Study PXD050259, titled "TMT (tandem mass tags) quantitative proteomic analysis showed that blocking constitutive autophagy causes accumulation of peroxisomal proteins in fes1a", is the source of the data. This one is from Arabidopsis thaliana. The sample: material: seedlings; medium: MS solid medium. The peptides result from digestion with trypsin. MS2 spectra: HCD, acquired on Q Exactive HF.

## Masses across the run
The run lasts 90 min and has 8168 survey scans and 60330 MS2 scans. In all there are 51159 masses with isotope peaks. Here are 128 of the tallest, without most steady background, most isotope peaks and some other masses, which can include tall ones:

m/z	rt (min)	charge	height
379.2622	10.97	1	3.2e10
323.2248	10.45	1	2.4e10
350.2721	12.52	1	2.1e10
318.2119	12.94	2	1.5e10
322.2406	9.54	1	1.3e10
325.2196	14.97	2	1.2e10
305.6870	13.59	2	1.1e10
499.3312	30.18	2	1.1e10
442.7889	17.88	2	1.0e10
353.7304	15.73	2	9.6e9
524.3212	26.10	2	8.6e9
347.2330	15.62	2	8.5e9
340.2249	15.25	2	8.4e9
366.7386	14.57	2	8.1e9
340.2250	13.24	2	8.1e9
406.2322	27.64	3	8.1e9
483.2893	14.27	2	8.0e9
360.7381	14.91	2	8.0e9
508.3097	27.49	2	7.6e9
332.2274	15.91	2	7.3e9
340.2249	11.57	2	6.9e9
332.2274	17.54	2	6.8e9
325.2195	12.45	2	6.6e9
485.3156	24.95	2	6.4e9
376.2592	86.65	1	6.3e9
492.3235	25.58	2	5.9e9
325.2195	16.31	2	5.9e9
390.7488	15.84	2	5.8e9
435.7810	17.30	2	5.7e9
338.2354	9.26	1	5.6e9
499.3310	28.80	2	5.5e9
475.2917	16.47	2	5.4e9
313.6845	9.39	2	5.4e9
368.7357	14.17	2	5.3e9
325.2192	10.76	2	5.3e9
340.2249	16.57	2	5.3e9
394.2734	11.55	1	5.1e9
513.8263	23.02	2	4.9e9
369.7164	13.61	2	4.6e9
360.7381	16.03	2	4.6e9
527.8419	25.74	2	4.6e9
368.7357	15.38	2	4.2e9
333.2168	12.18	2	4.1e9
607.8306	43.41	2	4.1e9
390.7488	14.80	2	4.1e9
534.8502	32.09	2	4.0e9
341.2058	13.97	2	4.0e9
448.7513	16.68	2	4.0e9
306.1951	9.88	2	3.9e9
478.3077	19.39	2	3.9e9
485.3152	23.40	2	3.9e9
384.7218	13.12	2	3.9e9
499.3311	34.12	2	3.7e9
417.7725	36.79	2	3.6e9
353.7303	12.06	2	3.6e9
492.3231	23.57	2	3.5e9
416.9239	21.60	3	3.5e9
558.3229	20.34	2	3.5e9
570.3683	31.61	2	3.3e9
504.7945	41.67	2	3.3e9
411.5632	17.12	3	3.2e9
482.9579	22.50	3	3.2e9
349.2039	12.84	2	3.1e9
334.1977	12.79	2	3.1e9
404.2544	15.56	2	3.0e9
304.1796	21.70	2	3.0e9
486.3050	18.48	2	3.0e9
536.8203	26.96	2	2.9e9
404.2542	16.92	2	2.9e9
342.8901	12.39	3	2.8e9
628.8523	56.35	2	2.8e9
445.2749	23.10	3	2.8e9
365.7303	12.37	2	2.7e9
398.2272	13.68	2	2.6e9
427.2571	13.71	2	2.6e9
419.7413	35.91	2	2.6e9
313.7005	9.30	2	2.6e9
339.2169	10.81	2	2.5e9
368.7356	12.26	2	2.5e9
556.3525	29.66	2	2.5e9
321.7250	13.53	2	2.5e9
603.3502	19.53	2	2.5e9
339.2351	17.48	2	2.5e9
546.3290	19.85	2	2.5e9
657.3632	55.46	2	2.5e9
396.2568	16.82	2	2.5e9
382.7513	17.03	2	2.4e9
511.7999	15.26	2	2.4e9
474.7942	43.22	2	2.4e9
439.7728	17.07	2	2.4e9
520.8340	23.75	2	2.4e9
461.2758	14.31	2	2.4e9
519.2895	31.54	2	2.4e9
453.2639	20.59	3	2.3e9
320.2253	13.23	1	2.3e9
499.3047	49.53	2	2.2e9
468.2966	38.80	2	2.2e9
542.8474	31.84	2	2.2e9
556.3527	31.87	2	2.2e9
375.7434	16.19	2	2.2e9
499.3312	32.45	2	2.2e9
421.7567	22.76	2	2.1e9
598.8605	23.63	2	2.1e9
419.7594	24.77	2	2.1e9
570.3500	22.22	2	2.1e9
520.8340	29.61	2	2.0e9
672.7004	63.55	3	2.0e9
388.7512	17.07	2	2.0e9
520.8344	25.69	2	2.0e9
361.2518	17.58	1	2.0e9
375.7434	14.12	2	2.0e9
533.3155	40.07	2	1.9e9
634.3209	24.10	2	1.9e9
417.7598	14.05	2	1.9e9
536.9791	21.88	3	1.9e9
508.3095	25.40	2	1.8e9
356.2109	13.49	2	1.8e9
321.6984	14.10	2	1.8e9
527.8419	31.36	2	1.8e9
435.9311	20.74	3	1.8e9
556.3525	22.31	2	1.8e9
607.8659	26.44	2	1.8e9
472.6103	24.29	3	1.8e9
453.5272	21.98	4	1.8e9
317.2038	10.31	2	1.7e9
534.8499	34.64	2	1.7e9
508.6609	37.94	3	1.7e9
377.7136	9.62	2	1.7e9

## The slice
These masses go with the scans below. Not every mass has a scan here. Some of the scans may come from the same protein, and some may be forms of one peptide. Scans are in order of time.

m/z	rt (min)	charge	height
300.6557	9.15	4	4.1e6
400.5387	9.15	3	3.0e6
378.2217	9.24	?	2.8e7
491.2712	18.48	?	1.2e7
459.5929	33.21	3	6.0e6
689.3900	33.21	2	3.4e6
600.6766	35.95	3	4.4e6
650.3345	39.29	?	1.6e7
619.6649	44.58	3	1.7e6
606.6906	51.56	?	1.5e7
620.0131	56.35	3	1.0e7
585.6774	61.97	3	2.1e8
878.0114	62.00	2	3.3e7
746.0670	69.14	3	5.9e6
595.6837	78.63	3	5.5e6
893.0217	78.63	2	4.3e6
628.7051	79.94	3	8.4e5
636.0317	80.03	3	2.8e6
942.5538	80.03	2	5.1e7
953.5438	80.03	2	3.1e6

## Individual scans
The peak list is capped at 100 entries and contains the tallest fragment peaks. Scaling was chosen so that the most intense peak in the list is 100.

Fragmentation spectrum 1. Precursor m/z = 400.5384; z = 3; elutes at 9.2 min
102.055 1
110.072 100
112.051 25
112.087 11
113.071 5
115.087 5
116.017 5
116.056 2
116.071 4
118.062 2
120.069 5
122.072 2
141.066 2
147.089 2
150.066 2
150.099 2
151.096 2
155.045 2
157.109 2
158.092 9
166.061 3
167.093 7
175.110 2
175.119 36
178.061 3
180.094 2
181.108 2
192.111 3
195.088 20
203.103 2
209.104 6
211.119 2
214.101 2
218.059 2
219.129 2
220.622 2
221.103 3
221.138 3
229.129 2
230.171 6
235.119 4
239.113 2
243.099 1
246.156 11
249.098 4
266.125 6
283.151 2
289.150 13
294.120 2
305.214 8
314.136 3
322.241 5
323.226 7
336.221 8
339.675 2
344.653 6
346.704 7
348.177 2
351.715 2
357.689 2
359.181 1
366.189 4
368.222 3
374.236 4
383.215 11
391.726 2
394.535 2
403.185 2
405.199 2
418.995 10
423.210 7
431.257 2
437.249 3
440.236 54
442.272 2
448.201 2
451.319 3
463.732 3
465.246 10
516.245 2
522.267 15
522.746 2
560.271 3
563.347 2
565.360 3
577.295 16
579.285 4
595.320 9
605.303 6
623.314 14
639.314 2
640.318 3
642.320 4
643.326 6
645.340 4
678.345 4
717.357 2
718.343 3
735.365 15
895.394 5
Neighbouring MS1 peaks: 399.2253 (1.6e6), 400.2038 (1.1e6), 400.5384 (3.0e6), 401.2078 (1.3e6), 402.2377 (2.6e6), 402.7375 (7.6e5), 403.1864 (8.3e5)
First choice: [+304.2071]-C[+57.0215]GTHGHAR (confidence 0.99)
From: Protein EXORDIUM (EXO, Q9ZPE7)
Labelled peaks: immonium H 110.07, immonium R-17 112.09, y1-18 157.11, y1-17 158.09, int HG-28 167.09, y1 175.12, int HA-28 181.11, y3^2 192.11, int HG 195.09, int HA 209.10, int TH-28 211.12, y4^2 220.62, int TH-18 221.10, y2-17 229.13, int TH 239.11, y2 246.16, int GHA 266.13, y5^2 289.15, whole tag 305.21, y6^2 339.68, y7-18^2 359.18, y3-17 366.19, y3 383.22, p-18^3 394.54, int HGHA 403.19, y4-17 423.21, a1 437.25, y4 440.24, b1 465.25, b2 522.27, y5-17 560.27, y5 577.30, a3 595.32, b3-18 605.30, b3 623.31, y6 678.35, y7-18 717.36, y7-17 718.34, y7 735.37

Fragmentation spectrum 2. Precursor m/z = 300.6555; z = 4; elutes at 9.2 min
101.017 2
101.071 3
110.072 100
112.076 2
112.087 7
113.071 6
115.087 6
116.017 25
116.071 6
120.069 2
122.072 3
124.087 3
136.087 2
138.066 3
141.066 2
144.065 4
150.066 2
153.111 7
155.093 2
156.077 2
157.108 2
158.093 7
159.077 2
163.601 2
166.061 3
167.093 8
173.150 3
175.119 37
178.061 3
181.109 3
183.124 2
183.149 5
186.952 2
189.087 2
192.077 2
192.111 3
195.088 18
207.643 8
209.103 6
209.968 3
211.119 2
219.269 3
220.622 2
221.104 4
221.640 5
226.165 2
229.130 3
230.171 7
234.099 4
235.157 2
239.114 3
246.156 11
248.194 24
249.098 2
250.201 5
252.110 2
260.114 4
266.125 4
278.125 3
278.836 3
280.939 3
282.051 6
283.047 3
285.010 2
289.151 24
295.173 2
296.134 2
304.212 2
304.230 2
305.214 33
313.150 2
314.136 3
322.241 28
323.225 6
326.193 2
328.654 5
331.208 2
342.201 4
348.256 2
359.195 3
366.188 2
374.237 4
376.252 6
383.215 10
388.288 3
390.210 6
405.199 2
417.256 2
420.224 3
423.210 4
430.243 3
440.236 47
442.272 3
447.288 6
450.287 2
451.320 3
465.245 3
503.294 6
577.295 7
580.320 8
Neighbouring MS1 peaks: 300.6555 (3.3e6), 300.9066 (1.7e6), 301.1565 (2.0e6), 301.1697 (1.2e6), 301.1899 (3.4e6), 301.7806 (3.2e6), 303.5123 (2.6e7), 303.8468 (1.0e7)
Same neutral mass as scan 1, in a different charge state and at about the same time. Shared peaks include scan 1's y1, y2, y3, y3^2, y4, y4^2, y5 and y5^2.
First choice: [+304.2071]-C[+57.0215]GTHGHAR (confidence 0.99)
From: Protein EXORDIUM (EXO, Q9ZPE7)
Labelled peaks: immonium H 110.07, immonium R-17 112.09, y1-18 157.11, y1-17 158.09, y1 175.12, y3^2 192.11, y4^2 220.62, y2-17 229.13, y2 246.16, int GHA 266.13, int GTH-18 278.13, y5^2 289.15, int GTH 296.13, whole tag 305.21, y3-17 366.19, y3 383.22, y4-17 423.21, y4 440.24, b1 465.25, y5 577.30

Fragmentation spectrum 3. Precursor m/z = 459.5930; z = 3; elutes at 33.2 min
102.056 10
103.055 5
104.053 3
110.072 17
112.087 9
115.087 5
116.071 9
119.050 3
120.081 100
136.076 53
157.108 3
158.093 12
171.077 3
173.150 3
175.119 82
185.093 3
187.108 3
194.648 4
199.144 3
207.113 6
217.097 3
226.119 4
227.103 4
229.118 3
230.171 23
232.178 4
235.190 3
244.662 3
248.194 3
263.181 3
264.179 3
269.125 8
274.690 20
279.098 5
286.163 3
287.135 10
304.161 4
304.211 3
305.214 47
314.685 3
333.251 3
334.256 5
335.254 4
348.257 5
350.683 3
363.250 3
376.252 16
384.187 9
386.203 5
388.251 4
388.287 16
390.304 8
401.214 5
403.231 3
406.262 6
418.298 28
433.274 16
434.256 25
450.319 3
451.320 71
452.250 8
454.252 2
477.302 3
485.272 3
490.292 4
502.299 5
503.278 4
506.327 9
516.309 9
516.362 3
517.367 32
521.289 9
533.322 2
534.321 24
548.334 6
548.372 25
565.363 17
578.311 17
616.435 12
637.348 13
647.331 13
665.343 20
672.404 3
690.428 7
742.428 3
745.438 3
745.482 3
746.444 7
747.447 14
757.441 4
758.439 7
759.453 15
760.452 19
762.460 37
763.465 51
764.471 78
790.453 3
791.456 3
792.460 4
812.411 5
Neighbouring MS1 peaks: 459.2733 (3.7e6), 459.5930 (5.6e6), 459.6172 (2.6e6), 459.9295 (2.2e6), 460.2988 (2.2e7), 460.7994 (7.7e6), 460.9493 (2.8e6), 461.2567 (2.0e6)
First choice: [+304.2071]-ESGSFNK[+304.2071] (confidence 0.98)
From: LIM domain-containing protein WLIM2b (WLIM2B, Q9M047)
Labelled peaks: immonium E 102.06, immonium F 120.08, whole tag 305.21, a1 406.26, b1 434.26, y1 451.32, b2-18 503.28, b2 521.29, y2-17 548.33, y2 565.36, b3 578.31, a4 637.35, b4-18 647.33, b4 665.34, b5 812.41

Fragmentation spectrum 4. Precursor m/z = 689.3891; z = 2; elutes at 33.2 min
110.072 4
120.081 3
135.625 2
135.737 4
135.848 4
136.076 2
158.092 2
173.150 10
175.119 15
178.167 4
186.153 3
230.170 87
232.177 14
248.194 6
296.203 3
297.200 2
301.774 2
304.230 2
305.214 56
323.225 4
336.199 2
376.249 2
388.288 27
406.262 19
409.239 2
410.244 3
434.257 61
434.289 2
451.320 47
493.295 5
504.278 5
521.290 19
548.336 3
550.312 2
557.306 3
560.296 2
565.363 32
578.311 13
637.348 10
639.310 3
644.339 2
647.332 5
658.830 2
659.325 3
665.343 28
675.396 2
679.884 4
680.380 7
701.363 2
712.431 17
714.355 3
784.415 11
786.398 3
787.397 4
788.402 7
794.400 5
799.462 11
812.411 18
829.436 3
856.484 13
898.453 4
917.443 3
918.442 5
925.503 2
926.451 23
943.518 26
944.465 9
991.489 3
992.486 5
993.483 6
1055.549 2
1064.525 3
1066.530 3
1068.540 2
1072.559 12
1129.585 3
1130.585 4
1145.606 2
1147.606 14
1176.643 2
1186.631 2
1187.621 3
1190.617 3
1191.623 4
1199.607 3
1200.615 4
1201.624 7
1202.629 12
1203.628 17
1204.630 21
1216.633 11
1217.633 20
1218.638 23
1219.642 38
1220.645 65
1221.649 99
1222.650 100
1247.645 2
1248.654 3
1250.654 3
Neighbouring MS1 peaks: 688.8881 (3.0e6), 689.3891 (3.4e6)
First choice: [+304.2071]-ESGSFNK[+304.2071] isolated at M+1 (confidence 0.99)
From: LIM domain-containing protein WLIM2b (WLIM2B, Q9M047)
Labelled peaks: immonium F 120.08, whole tag 305.21, a1 406.26, b1 434.26, y1-17 434.29, y1 451.32, a2 493.30, b2 521.29, y2-17 548.34, a3 550.31, b3-18 560.30, y2 565.36, b3 578.31, a4 637.35, b4-18 647.33, b4 665.34, p-18^2 679.88, p-17^2 680.38, y3 712.43, a5 784.42, b5-18 794.40, y4 799.46, b5 812.41, y5 856.48, a6 898.45, y6-18 925.50, b6 926.45, y6 943.52

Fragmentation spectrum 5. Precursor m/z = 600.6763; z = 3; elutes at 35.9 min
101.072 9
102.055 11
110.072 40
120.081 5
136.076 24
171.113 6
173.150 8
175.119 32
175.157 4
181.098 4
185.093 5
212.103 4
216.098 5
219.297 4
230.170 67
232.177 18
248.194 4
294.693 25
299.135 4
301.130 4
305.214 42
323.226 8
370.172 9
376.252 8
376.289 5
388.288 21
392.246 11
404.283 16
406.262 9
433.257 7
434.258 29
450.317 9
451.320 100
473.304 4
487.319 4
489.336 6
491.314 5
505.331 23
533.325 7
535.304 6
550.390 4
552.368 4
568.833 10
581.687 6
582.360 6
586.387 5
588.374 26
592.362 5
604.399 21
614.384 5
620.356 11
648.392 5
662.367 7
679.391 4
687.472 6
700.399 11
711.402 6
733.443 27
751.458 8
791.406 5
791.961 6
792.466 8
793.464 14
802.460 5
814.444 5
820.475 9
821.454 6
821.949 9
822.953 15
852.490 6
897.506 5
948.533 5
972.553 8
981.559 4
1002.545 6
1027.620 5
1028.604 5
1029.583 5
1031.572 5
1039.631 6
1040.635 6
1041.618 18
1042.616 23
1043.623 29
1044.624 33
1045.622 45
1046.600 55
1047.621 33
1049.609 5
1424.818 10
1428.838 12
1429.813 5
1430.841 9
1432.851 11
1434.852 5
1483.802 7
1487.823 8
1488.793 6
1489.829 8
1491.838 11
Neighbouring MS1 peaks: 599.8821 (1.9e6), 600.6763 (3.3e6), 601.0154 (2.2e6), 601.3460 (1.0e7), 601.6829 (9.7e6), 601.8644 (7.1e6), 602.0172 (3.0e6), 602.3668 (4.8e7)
First choice: [+304.2071]-VTVESQTYHK[+304.2071] (confidence 0.99)
From: LIM domain-containing protein WLIM2b (WLIM2B, Q9M047)
Labelled peaks: immonium Q 101.07, immonium E 102.06, immonium H 110.07, immonium Y 136.08, y2^2 294.69, whole tag 305.21, a1 376.29, b1 404.28, y1 451.32, b2-18 487.32, b2 505.33, b3-18 586.39, y2 588.37, b3 604.40, b4 733.44, b5-18 802.46, b5 820.48, y4 852.49, b6 948.53, b7-18 1031.57

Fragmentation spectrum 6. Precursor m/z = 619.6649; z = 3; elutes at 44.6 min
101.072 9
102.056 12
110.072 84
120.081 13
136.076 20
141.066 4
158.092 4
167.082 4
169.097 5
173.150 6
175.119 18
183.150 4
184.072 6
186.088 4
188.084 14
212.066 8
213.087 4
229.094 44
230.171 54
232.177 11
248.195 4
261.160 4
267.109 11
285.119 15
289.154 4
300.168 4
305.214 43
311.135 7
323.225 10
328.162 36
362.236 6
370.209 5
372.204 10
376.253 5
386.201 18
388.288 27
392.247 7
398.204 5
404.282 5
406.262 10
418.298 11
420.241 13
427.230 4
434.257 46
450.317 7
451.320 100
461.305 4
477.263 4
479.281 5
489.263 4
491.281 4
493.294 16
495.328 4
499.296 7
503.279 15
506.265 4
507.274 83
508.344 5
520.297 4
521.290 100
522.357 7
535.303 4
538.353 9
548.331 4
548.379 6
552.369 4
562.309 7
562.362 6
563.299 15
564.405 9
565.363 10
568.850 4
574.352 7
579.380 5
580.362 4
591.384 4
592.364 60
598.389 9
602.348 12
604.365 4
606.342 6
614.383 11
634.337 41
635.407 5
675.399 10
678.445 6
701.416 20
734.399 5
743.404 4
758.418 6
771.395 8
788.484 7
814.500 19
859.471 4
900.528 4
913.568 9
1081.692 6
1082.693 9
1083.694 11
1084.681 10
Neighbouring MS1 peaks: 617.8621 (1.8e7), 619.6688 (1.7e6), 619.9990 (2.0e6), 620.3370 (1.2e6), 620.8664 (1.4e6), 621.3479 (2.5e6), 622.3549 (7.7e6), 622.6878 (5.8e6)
First choice: [+304.2071]-EEAHLNTC[+57.0215]FK[+304.2071] (confidence 0.99)
From: MOB kinase activator-like 1A (MOB1A, Q9FHI1) (or a close relative)
Labelled peaks: immonium E 102.06, immonium H 110.07, immonium F 120.08, whole tag 305.21, b4^2 386.20, a1 406.26, b1 434.26, y1 451.32, a2 535.30, b2 563.30, y2 598.39, a3 606.34, b3 634.34, a4 743.40, y3 758.42, b4 771.40, y4 859.47

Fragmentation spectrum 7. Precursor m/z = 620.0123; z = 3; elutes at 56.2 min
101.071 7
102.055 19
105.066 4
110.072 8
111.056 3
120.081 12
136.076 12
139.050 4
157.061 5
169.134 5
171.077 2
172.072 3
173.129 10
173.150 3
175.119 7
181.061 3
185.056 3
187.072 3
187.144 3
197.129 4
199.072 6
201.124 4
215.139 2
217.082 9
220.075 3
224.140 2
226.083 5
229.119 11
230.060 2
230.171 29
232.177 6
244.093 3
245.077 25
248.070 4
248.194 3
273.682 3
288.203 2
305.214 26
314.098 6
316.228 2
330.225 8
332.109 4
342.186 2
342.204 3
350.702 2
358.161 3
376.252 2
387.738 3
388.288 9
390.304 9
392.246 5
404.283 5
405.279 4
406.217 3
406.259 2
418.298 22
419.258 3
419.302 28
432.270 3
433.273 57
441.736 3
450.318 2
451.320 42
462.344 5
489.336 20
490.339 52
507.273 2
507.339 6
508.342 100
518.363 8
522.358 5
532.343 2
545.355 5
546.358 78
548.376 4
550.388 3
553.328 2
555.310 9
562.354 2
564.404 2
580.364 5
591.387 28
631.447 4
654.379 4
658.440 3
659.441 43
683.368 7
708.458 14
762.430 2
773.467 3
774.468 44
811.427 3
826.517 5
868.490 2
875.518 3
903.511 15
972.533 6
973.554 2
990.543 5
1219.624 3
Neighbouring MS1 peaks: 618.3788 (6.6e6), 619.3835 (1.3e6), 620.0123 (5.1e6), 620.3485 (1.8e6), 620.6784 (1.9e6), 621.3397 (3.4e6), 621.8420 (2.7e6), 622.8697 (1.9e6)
First choice: [+304.2071]-QIIDESC[+57.0215]SLGK[+304.2071] (confidence 0.99)
From: Protein EXORDIUM (EXO, Q9ZPE7)
Labelled peaks: immonium Q 101.07, immonium E 102.06, int SL-28 173.13, int ES-18 199.07, int SL 201.12, int ES 217.08, int SC[+57.0215]-28 220.08, int ID 229.12, int SC[+57.0215]-18 230.06, int DE 245.08, int SC[+57.0215] 248.07, whole tag 305.21, int DES-18 314.10, int DES 332.11, int IID 342.20, int IDE 358.16, a1 405.28, b1 433.27, y1 451.32, y2 508.34, a2 518.36, b2 546.36, a3 631.45, b3 659.44, y4 708.46, b4 774.47, y5 868.49, a5 875.52, b5 903.51, b6-18 972.53, b6 990.54

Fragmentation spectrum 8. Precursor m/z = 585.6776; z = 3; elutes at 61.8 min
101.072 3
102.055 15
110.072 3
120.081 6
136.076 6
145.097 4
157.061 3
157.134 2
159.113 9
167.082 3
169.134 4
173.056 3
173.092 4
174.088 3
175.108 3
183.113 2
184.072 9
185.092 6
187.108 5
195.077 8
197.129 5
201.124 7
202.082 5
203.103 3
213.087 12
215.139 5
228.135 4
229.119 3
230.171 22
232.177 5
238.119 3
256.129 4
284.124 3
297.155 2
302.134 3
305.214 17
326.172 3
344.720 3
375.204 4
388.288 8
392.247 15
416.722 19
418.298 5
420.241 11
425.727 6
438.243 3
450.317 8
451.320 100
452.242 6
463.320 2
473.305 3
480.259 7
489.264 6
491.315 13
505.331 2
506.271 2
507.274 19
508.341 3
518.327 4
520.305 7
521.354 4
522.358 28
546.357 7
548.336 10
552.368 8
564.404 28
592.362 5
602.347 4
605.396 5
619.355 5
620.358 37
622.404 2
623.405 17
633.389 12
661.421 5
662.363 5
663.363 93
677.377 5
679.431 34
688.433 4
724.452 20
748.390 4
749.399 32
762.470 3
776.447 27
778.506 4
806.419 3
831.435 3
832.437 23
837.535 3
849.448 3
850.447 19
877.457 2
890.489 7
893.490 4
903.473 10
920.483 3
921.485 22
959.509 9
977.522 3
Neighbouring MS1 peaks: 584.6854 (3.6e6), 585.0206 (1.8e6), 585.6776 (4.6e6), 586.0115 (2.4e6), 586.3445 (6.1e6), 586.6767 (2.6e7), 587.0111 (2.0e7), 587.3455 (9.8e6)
First choice: [+304.2071]-SVGDLNSVDLK[+304.2071] (confidence 0.99)
From: Phosphoglycerate kinase 2, chloroplastic (At1g56190, P50318)
Labelled peaks: int SVD-18 284.12, int SVD 302.13, whole tag 305.21, b1 392.25, y1 451.32, a2 463.32, b2-18 473.31, b2 491.32, b3 548.34, y2 564.40, y3-18 661.42, b4 663.36, y3 679.43, b5 776.45, y4 778.51, b6 890.49, b7-18 959.51, b7 977.52

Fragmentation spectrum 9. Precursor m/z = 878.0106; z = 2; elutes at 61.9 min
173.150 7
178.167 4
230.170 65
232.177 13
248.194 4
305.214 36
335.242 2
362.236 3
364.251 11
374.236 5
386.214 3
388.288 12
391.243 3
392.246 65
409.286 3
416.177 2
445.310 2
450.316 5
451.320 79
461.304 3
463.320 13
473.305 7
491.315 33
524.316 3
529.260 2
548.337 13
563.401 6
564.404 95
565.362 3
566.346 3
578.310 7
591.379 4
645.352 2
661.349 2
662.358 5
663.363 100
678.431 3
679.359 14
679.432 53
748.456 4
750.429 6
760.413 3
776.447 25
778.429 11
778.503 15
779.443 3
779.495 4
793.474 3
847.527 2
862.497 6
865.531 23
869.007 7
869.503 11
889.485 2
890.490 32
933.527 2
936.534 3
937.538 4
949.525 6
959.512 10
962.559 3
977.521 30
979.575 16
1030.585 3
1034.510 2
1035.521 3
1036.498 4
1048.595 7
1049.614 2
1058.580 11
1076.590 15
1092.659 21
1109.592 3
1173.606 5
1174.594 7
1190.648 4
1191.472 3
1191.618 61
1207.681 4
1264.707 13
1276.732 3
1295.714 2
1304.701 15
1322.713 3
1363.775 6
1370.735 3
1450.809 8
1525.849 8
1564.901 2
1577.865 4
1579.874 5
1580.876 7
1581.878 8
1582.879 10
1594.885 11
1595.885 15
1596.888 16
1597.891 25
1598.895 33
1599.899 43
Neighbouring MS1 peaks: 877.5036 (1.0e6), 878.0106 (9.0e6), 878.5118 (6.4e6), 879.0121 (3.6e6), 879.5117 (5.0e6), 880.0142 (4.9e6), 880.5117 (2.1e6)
The same neutral mass as scan 8, at another charge and at about the same time. The peaks in common include scan 8's b4, b5, b6, b7, y1, y2, y3 and y4.
First choice: [+304.2071]-SVGDLNSVDLK[+304.2071] (confidence 0.99)
From: Phosphoglycerate kinase 2, chloroplastic (At1g56190, P50318)
Labelled peaks: whole tag 305.21, a1 364.25, b1 392.25, int NSVD 416.18, y1 451.32, a2 463.32, b2-18 473.31, b2 491.32, b3 548.34, y2 564.40, b4-18 645.35, b4 663.36, y3 679.43, a5 748.46, b5 776.45, y4 778.50, y5-18 847.53, a6 862.50, y5 865.53, p-18^2 869.01, p-17^2 869.50, b6 890.49, a7 949.53, b7-18 959.51, b7 977.52, y6 979.58, a8 1048.60, b8-18 1058.58, b8 1076.59, y7 1092.66, b9-18 1173.61, b9-17 1174.59, y8-17 1190.65, b9 1191.62, y8 1207.68, y9 1264.71, b10 1304.70, y10 1363.78

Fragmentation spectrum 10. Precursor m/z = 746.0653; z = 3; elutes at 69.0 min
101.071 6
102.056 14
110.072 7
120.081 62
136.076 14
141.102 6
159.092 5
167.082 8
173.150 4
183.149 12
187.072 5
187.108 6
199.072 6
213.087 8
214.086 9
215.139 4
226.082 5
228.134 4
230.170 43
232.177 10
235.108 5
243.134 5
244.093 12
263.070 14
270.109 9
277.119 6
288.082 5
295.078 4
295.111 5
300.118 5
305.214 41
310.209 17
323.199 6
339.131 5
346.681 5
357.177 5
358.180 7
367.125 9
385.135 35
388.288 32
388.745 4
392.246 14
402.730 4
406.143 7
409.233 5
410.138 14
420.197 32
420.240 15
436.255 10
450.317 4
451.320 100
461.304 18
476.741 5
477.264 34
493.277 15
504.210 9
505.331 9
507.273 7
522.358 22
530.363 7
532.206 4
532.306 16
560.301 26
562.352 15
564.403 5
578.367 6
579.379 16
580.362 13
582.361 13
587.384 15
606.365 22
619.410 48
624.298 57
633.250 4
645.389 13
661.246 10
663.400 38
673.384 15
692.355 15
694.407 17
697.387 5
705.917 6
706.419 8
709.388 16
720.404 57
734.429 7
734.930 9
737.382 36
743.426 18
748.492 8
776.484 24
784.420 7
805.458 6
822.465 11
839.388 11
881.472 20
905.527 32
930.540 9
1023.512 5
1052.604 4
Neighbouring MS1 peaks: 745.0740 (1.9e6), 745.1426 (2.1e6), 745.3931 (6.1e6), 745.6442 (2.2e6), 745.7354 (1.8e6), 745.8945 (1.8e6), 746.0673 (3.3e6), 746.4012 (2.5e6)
First choice: [+304.2071]-SLTGIEFM[+15.9949]DVQDQK[+304.2071] isolated at M+1 (confidence 0.99)
From: Calcium-transporting ATPase 1, endoplasmic reticulum-type (ECA1, P92939)
Labelled peaks: immonium Q 101.07, immonium E 102.06, immonium F 120.08, whole tag 305.21, b1 392.25, y4-18^2 402.73, int FM[+15.9949]D 410.14, y1 451.32, b2 505.33, y2-17 562.35, y2 579.38, b4-18 645.39, b4 663.40, y3 694.41, a5 748.49, b5 776.48, y4 822.47, b6 905.53, b7 1052.60

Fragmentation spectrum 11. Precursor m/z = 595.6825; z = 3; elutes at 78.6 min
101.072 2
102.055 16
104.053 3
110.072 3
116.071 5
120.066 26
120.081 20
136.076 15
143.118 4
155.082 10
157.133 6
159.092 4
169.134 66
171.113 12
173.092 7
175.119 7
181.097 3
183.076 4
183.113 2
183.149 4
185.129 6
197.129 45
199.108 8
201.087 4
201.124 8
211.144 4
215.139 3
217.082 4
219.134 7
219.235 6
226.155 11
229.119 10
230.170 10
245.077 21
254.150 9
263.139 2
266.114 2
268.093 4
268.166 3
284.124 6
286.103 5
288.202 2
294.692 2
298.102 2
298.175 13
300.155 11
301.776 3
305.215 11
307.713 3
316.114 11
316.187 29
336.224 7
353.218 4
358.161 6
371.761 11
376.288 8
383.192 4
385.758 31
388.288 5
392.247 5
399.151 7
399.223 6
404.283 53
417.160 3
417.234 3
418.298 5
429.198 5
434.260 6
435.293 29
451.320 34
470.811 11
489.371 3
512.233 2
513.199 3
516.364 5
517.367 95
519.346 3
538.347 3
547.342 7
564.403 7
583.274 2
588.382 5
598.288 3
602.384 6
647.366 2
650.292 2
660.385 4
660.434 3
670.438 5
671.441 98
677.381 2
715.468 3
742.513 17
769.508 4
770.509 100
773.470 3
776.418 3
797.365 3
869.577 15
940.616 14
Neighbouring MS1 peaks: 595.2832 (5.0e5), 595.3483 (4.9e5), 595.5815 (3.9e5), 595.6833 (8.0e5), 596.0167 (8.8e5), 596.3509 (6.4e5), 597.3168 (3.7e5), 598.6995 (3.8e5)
First choice: [+304.2071]-VLPGVVALDEATPVT (confidence 0.99)
From: Phosphoglycerate kinase 2, chloroplastic (At1g56190, P50318)
Labelled peaks: y1-18 102.06, y1 120.07, int VA-28 143.12, int PG 155.08, int AL-28 157.13, int PV-28 169.13, int VA 171.11, int AT 173.09, int TP-18 181.10, int EA-18 183.08, int LP-28 183.15, int AL 185.13, int PV 197.13, int TP 199.11, int EA 201.09, y2-18 201.12, int LP 211.14, int DE-28 217.08, y2 219.13, int LD 229.12, int DE 245.08, int PGV 254.15, int LPG 268.17, int DEA-18 298.10, y3-18 298.18, int ALD 300.16, whole tag 305.22, int DEA 316.11, y3 316.19, int PGVV 353.22, int LDE 358.16, a1 376.29, y4-18 399.22, b1 404.28, int DEAT 417.16, y4 417.23, int ALDE 429.20, a2 489.37, b2 517.37, b4 671.44, a5 742.51, b5 770.51, b6 869.58, b7 940.62

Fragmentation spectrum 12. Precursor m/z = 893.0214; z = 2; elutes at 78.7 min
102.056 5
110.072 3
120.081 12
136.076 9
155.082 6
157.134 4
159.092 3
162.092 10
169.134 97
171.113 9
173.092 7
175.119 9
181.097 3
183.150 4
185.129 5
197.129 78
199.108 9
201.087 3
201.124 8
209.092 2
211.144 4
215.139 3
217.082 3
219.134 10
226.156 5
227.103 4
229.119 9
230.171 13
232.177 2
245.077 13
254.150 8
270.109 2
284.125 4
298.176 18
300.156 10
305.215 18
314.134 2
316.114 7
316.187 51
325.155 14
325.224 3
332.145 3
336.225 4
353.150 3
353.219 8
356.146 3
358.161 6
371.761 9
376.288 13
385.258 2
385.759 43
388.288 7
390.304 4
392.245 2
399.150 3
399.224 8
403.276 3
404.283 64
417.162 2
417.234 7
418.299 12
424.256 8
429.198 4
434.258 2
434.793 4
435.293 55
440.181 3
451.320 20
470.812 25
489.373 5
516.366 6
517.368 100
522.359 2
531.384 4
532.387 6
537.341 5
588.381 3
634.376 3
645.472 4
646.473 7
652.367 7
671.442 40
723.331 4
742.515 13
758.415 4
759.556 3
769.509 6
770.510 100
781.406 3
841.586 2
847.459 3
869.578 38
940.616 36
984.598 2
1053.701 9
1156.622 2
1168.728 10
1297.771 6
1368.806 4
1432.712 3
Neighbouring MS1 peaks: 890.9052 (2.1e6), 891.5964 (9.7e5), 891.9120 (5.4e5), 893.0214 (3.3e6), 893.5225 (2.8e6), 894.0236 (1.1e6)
The same neutral mass as scan 11, in a different charge state and at about the same time. Shared peaks include that scan's b2, b4, b5, b6, b7, y2, y3 and y4.
First choice: [+304.2071]-VLPGVVALDEATPVT (confidence 0.99)
From: Phosphoglycerate kinase 2, chloroplastic (At1g56190, P50318)
Labelled peaks: y1-18 102.06, int PG 155.08, int AL-28 157.13, int PV-28 169.13, int VA 171.11, int AT 173.09, int TP-18 181.10, int LP-28 183.15, int AL 185.13, int PV 197.13, int TP 199.11, int EA 201.09, y2-18 201.12, int LP 211.14, int DE-28 217.08, y2 219.13, int LD 229.12, int DE 245.08, int PGV 254.15, y3-18 298.18, int ALD 300.16, whole tag 305.22, int DEA 316.11, y3 316.19, int PGVV 353.22, int LDE 358.16, a1 376.29, y4-18 399.22, b1 404.28, int DEAT 417.16, y4 417.23, int PGVVA 424.26, int ALDE 429.20, a2 489.37, b2 517.37, int PGVVAL 537.34, b4 671.44, a5 742.52, b5 770.51, a6 841.59, b6 869.58, b7 940.62, b8 1053.70, b9 1168.73, b10 1297.77, b11 1368.81

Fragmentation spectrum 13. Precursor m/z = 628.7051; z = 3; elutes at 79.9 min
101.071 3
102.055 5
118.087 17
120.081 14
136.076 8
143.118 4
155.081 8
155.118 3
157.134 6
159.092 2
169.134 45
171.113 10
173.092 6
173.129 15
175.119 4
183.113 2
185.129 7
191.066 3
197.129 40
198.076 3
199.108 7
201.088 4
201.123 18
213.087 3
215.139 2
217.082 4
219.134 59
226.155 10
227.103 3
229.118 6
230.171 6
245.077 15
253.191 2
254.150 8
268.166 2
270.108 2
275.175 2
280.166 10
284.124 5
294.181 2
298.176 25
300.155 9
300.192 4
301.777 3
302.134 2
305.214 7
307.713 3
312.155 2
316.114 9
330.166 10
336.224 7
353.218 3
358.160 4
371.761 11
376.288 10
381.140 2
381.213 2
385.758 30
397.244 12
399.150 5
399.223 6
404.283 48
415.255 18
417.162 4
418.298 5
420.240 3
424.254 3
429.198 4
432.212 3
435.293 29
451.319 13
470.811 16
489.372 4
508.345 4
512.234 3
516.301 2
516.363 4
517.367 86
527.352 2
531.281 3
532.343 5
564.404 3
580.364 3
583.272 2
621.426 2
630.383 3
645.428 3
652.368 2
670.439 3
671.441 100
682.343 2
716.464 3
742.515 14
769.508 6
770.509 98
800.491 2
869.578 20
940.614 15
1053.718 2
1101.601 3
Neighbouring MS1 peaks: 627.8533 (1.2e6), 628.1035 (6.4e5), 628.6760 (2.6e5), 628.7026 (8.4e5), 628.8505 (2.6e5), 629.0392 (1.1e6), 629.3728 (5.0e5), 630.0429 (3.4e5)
Relative to scan 12, this peptide measures about 99.07 Da heavier. Recurring here: scan 12's b1, b2, b4, b5, b6 and b7. Shifted by that mass: that scan's y3 to 415.26 (y4 here), y4 to 516.30 (y5 here).
First choice: [+304.2071]-VLPGVVALDEATPVTV (confidence 0.99)
From: Phosphoglycerate kinase 2, chloroplastic (At1g56190, P50318)
Labelled peaks: immonium E 102.06, y1 118.09, int VA-28 143.12, int PG 155.08, int AL-28 157.13, int PV-28 169.13, int VA 171.11, int AT 173.09, int AL 185.13, int PV 197.13, int TP 199.11, int EA 201.09, y2-18 201.12, int DE-28 217.08, y2 219.13, int LD 229.12, int DE 245.08, int PGV 254.15, int LPG 268.17, int TPV-18 280.17, int EAT-18 284.12, int TPV 298.18, int ALD 300.16, y3-18 300.19, int EAT 302.13, whole tag 305.21, int DEA 316.11, int PGVV 353.22, int LDE 358.16, a1 376.29, y4-18 397.24, int VALD 399.22, b1 404.28, y4 415.26, int DEAT 417.16, int PGVVA 424.25, int ALDE 429.20, a2 489.37, y5 516.30, b2 517.37, b4 671.44, a5 742.52, b5 770.51, b6 869.58, b7 940.61

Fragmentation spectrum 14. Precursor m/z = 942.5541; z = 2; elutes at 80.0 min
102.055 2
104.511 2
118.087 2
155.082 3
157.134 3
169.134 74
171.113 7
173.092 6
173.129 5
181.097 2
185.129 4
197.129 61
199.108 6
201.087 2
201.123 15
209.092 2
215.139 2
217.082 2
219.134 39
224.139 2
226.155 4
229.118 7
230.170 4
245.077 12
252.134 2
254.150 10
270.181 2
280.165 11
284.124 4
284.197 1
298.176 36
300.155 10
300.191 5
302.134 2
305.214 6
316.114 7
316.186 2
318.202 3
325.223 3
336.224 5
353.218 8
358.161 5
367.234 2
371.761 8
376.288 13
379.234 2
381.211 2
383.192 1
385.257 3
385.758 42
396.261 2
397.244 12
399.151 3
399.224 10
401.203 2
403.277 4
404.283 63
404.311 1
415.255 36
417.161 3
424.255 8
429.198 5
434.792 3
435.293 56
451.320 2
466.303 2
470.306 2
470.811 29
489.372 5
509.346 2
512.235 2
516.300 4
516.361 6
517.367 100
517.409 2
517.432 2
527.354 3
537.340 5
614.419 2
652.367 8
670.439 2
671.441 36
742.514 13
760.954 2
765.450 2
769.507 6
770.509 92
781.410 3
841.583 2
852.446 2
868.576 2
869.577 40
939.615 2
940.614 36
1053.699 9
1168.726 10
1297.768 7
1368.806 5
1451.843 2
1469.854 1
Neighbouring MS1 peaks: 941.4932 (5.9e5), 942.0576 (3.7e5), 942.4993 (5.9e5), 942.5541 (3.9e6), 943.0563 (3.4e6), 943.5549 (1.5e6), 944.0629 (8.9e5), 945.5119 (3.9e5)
Same neutral mass as scan 13, at another charge and at about the same time. Recurring here: that scan's b4, b5, b6, b7, y1, y2, y4 and y5.
First choice: [+304.2071]-VLPGVVALDEATPVTV (confidence 0.99)
From: Phosphoglycerate kinase 2, chloroplastic (At1g56190, P50318)
Labelled peaks: immonium E 102.06, y1 118.09, int PG 155.08, int AL-28 157.13, int PV-28 169.13, int VA 171.11, int AT 173.09, int TP-18 181.10, int AL 185.13, int PV 197.13, int TP 199.11, int EA 201.09, y2-18 201.12, int DE-28 217.08, y2 219.13, int LD 229.12, int DE 245.08, int PGV 254.15, int VVA 270.18, int TPV-18 280.17, int EAT-18 284.12, int VAL 284.20, int TPV 298.18, int ALD 300.16, y3-18 300.19, int EAT 302.13, whole tag 305.21, int DEA 316.11, y3 318.20, int PGVV 353.22, int LDE 358.16, int LPGV 367.23, a1 376.29, y4-18 397.24, int VALD 399.22, b1 404.28, y4 415.26, int DEAT 417.16, int PGVVA 424.26, int ALDE 429.20, a2 489.37, y5 516.30, b2 517.37, int PGVVAL 537.34, b3 614.42, b4 671.44, a5 742.51, b5 770.51, a6 841.58, b6 869.58, b7 940.61, b8 1053.70, b9 1168.73, b10 1297.77, b11 1368.81, b12-18 1451.84, b12 1469.85

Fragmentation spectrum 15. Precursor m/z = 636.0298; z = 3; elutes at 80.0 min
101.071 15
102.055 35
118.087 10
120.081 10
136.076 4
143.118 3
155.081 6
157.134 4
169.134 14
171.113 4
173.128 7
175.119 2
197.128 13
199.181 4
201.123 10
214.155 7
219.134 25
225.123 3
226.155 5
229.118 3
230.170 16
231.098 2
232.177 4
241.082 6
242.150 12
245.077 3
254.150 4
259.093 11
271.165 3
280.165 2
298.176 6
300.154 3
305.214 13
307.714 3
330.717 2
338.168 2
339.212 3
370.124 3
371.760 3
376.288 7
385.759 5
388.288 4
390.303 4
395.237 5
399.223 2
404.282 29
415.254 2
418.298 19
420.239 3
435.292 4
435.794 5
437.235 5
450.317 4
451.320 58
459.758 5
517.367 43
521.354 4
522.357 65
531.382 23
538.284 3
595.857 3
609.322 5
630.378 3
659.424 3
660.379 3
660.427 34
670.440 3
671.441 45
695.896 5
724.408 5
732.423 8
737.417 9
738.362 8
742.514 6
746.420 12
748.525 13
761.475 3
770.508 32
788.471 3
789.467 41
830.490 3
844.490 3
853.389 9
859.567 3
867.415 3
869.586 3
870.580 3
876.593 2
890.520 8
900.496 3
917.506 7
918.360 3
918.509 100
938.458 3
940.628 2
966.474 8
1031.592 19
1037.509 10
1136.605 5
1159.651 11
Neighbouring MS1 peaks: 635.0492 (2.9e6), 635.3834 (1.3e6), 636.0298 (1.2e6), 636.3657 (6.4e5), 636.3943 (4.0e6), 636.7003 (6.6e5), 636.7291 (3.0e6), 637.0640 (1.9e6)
First choice: unassigned

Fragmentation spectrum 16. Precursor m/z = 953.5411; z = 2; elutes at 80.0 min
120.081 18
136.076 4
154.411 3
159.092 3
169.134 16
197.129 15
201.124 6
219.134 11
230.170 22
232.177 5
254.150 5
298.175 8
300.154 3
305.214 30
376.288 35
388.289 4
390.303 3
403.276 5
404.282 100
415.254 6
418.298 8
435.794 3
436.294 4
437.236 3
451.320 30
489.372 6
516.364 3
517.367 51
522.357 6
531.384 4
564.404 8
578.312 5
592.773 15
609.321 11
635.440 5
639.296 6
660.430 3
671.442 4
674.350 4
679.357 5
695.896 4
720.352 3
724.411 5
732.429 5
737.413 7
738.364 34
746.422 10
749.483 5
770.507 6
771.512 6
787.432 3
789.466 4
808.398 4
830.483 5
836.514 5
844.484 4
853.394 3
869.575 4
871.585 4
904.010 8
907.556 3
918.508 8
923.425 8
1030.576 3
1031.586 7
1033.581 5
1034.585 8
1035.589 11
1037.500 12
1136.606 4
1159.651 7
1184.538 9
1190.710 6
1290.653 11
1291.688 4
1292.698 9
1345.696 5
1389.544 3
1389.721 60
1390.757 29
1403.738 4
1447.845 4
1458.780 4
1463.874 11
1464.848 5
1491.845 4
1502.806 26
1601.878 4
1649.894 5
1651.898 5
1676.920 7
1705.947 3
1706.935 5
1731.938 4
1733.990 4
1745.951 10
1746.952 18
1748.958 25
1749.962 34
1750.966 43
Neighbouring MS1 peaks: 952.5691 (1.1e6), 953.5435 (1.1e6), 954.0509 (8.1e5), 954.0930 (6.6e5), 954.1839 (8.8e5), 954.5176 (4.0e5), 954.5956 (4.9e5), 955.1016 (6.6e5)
Relative to scan 14, this peptide measures about 21.97 Da heavier. Shared peaks include that scan's b1, b2, b4, b5, b6, y2 and y4. Shifted by that mass: that scan's b12 to 1491.85.
First choice: [+304.2071]-VLPGVVALDEATPVTV with a sodium ion in place of a proton (+21.982 Da) (unlocalised) (confidence 0.90)
From: Phosphoglycerate kinase 2, chloroplastic (At1g56190, P50318)
Labelled peaks: y2-18 201.12, y2 219.13, int PGV 254.15, int TPV 298.18, int ALD 300.15, whole tag 305.21, a1 376.29, b1 404.28, y4 415.25, a2 489.37, b2 517.37, b4 671.44, y7-18 720.35, y7 738.36, b5 770.51, y8 853.39, b6 869.58, y14 1389.72, b12 1491.85, y15 1502.81

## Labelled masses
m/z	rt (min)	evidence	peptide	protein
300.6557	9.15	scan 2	[+304.2071]-C[+57.0215]GTHGHAR	EXO
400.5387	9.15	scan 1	[+304.2071]-C[+57.0215]GTHGHAR	EXO
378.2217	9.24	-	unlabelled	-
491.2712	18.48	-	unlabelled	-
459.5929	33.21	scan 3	[+304.2071]-ESGSFNK[+304.2071]	WLIM2B
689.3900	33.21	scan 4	[+304.2071]-ESGSFNK[+304.2071] isolated at M+1	WLIM2B
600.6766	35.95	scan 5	[+304.2071]-VTVESQTYHK[+304.2071]	WLIM2B
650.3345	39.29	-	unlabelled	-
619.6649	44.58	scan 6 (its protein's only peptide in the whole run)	[+304.2071]-EEAHLNTC[+57.0215]FK[+304.2071]	MOB1A (or a close relative) (rests on one peptide)
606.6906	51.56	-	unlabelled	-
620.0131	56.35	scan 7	[+304.2071]-QIIDESC[+57.0215]SLGK[+304.2071]	EXO
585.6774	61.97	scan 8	[+304.2071]-SVGDLNSVDLK[+304.2071]	At1g56190
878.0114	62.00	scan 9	[+304.2071]-SVGDLNSVDLK[+304.2071]	At1g56190
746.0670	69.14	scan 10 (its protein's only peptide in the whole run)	[+304.2071]-SLTGIEFM[+15.9949]DVQDQK[+304.2071] isolated at M+1	ECA1 (rests on one peptide)
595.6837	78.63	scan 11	[+304.2071]-VLPGVVALDEATPVT	At1g56190
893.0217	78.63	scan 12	[+304.2071]-VLPGVVALDEATPVT	At1g56190
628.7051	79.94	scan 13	[+304.2071]-VLPGVVALDEATPVTV	At1g56190
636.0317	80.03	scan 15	unlabelled	-
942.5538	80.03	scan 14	[+304.2071]-VLPGVVALDEATPVTV	At1g56190
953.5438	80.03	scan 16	[+304.2071]-VLPGVVALDEATPVTV + a sodium ion in place of a proton (+21.982 Da) (site open)	At1g56190

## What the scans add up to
- Scans 1, 2 and 7: 2 peptides of Protein EXORDIUM (EXO, Q9ZPE7). These scans cover residues 117-127 and 166-173 of its 314 residues.
- Scans 3, 4 and 5: 2 peptides of LIM domain-containing protein WLIM2b (WLIM2B, Q9M047). These scans cover residues 68-74 and 121-130 of its 199 residues.
- Scans 8, 9, 11, 12, 13, 14 and 16: 3 peptides of Phosphoglycerate kinase 2, chloroplastic (At1g56190, P50318). These scans cover residues 78-88 and 463-478 of its 478 residues.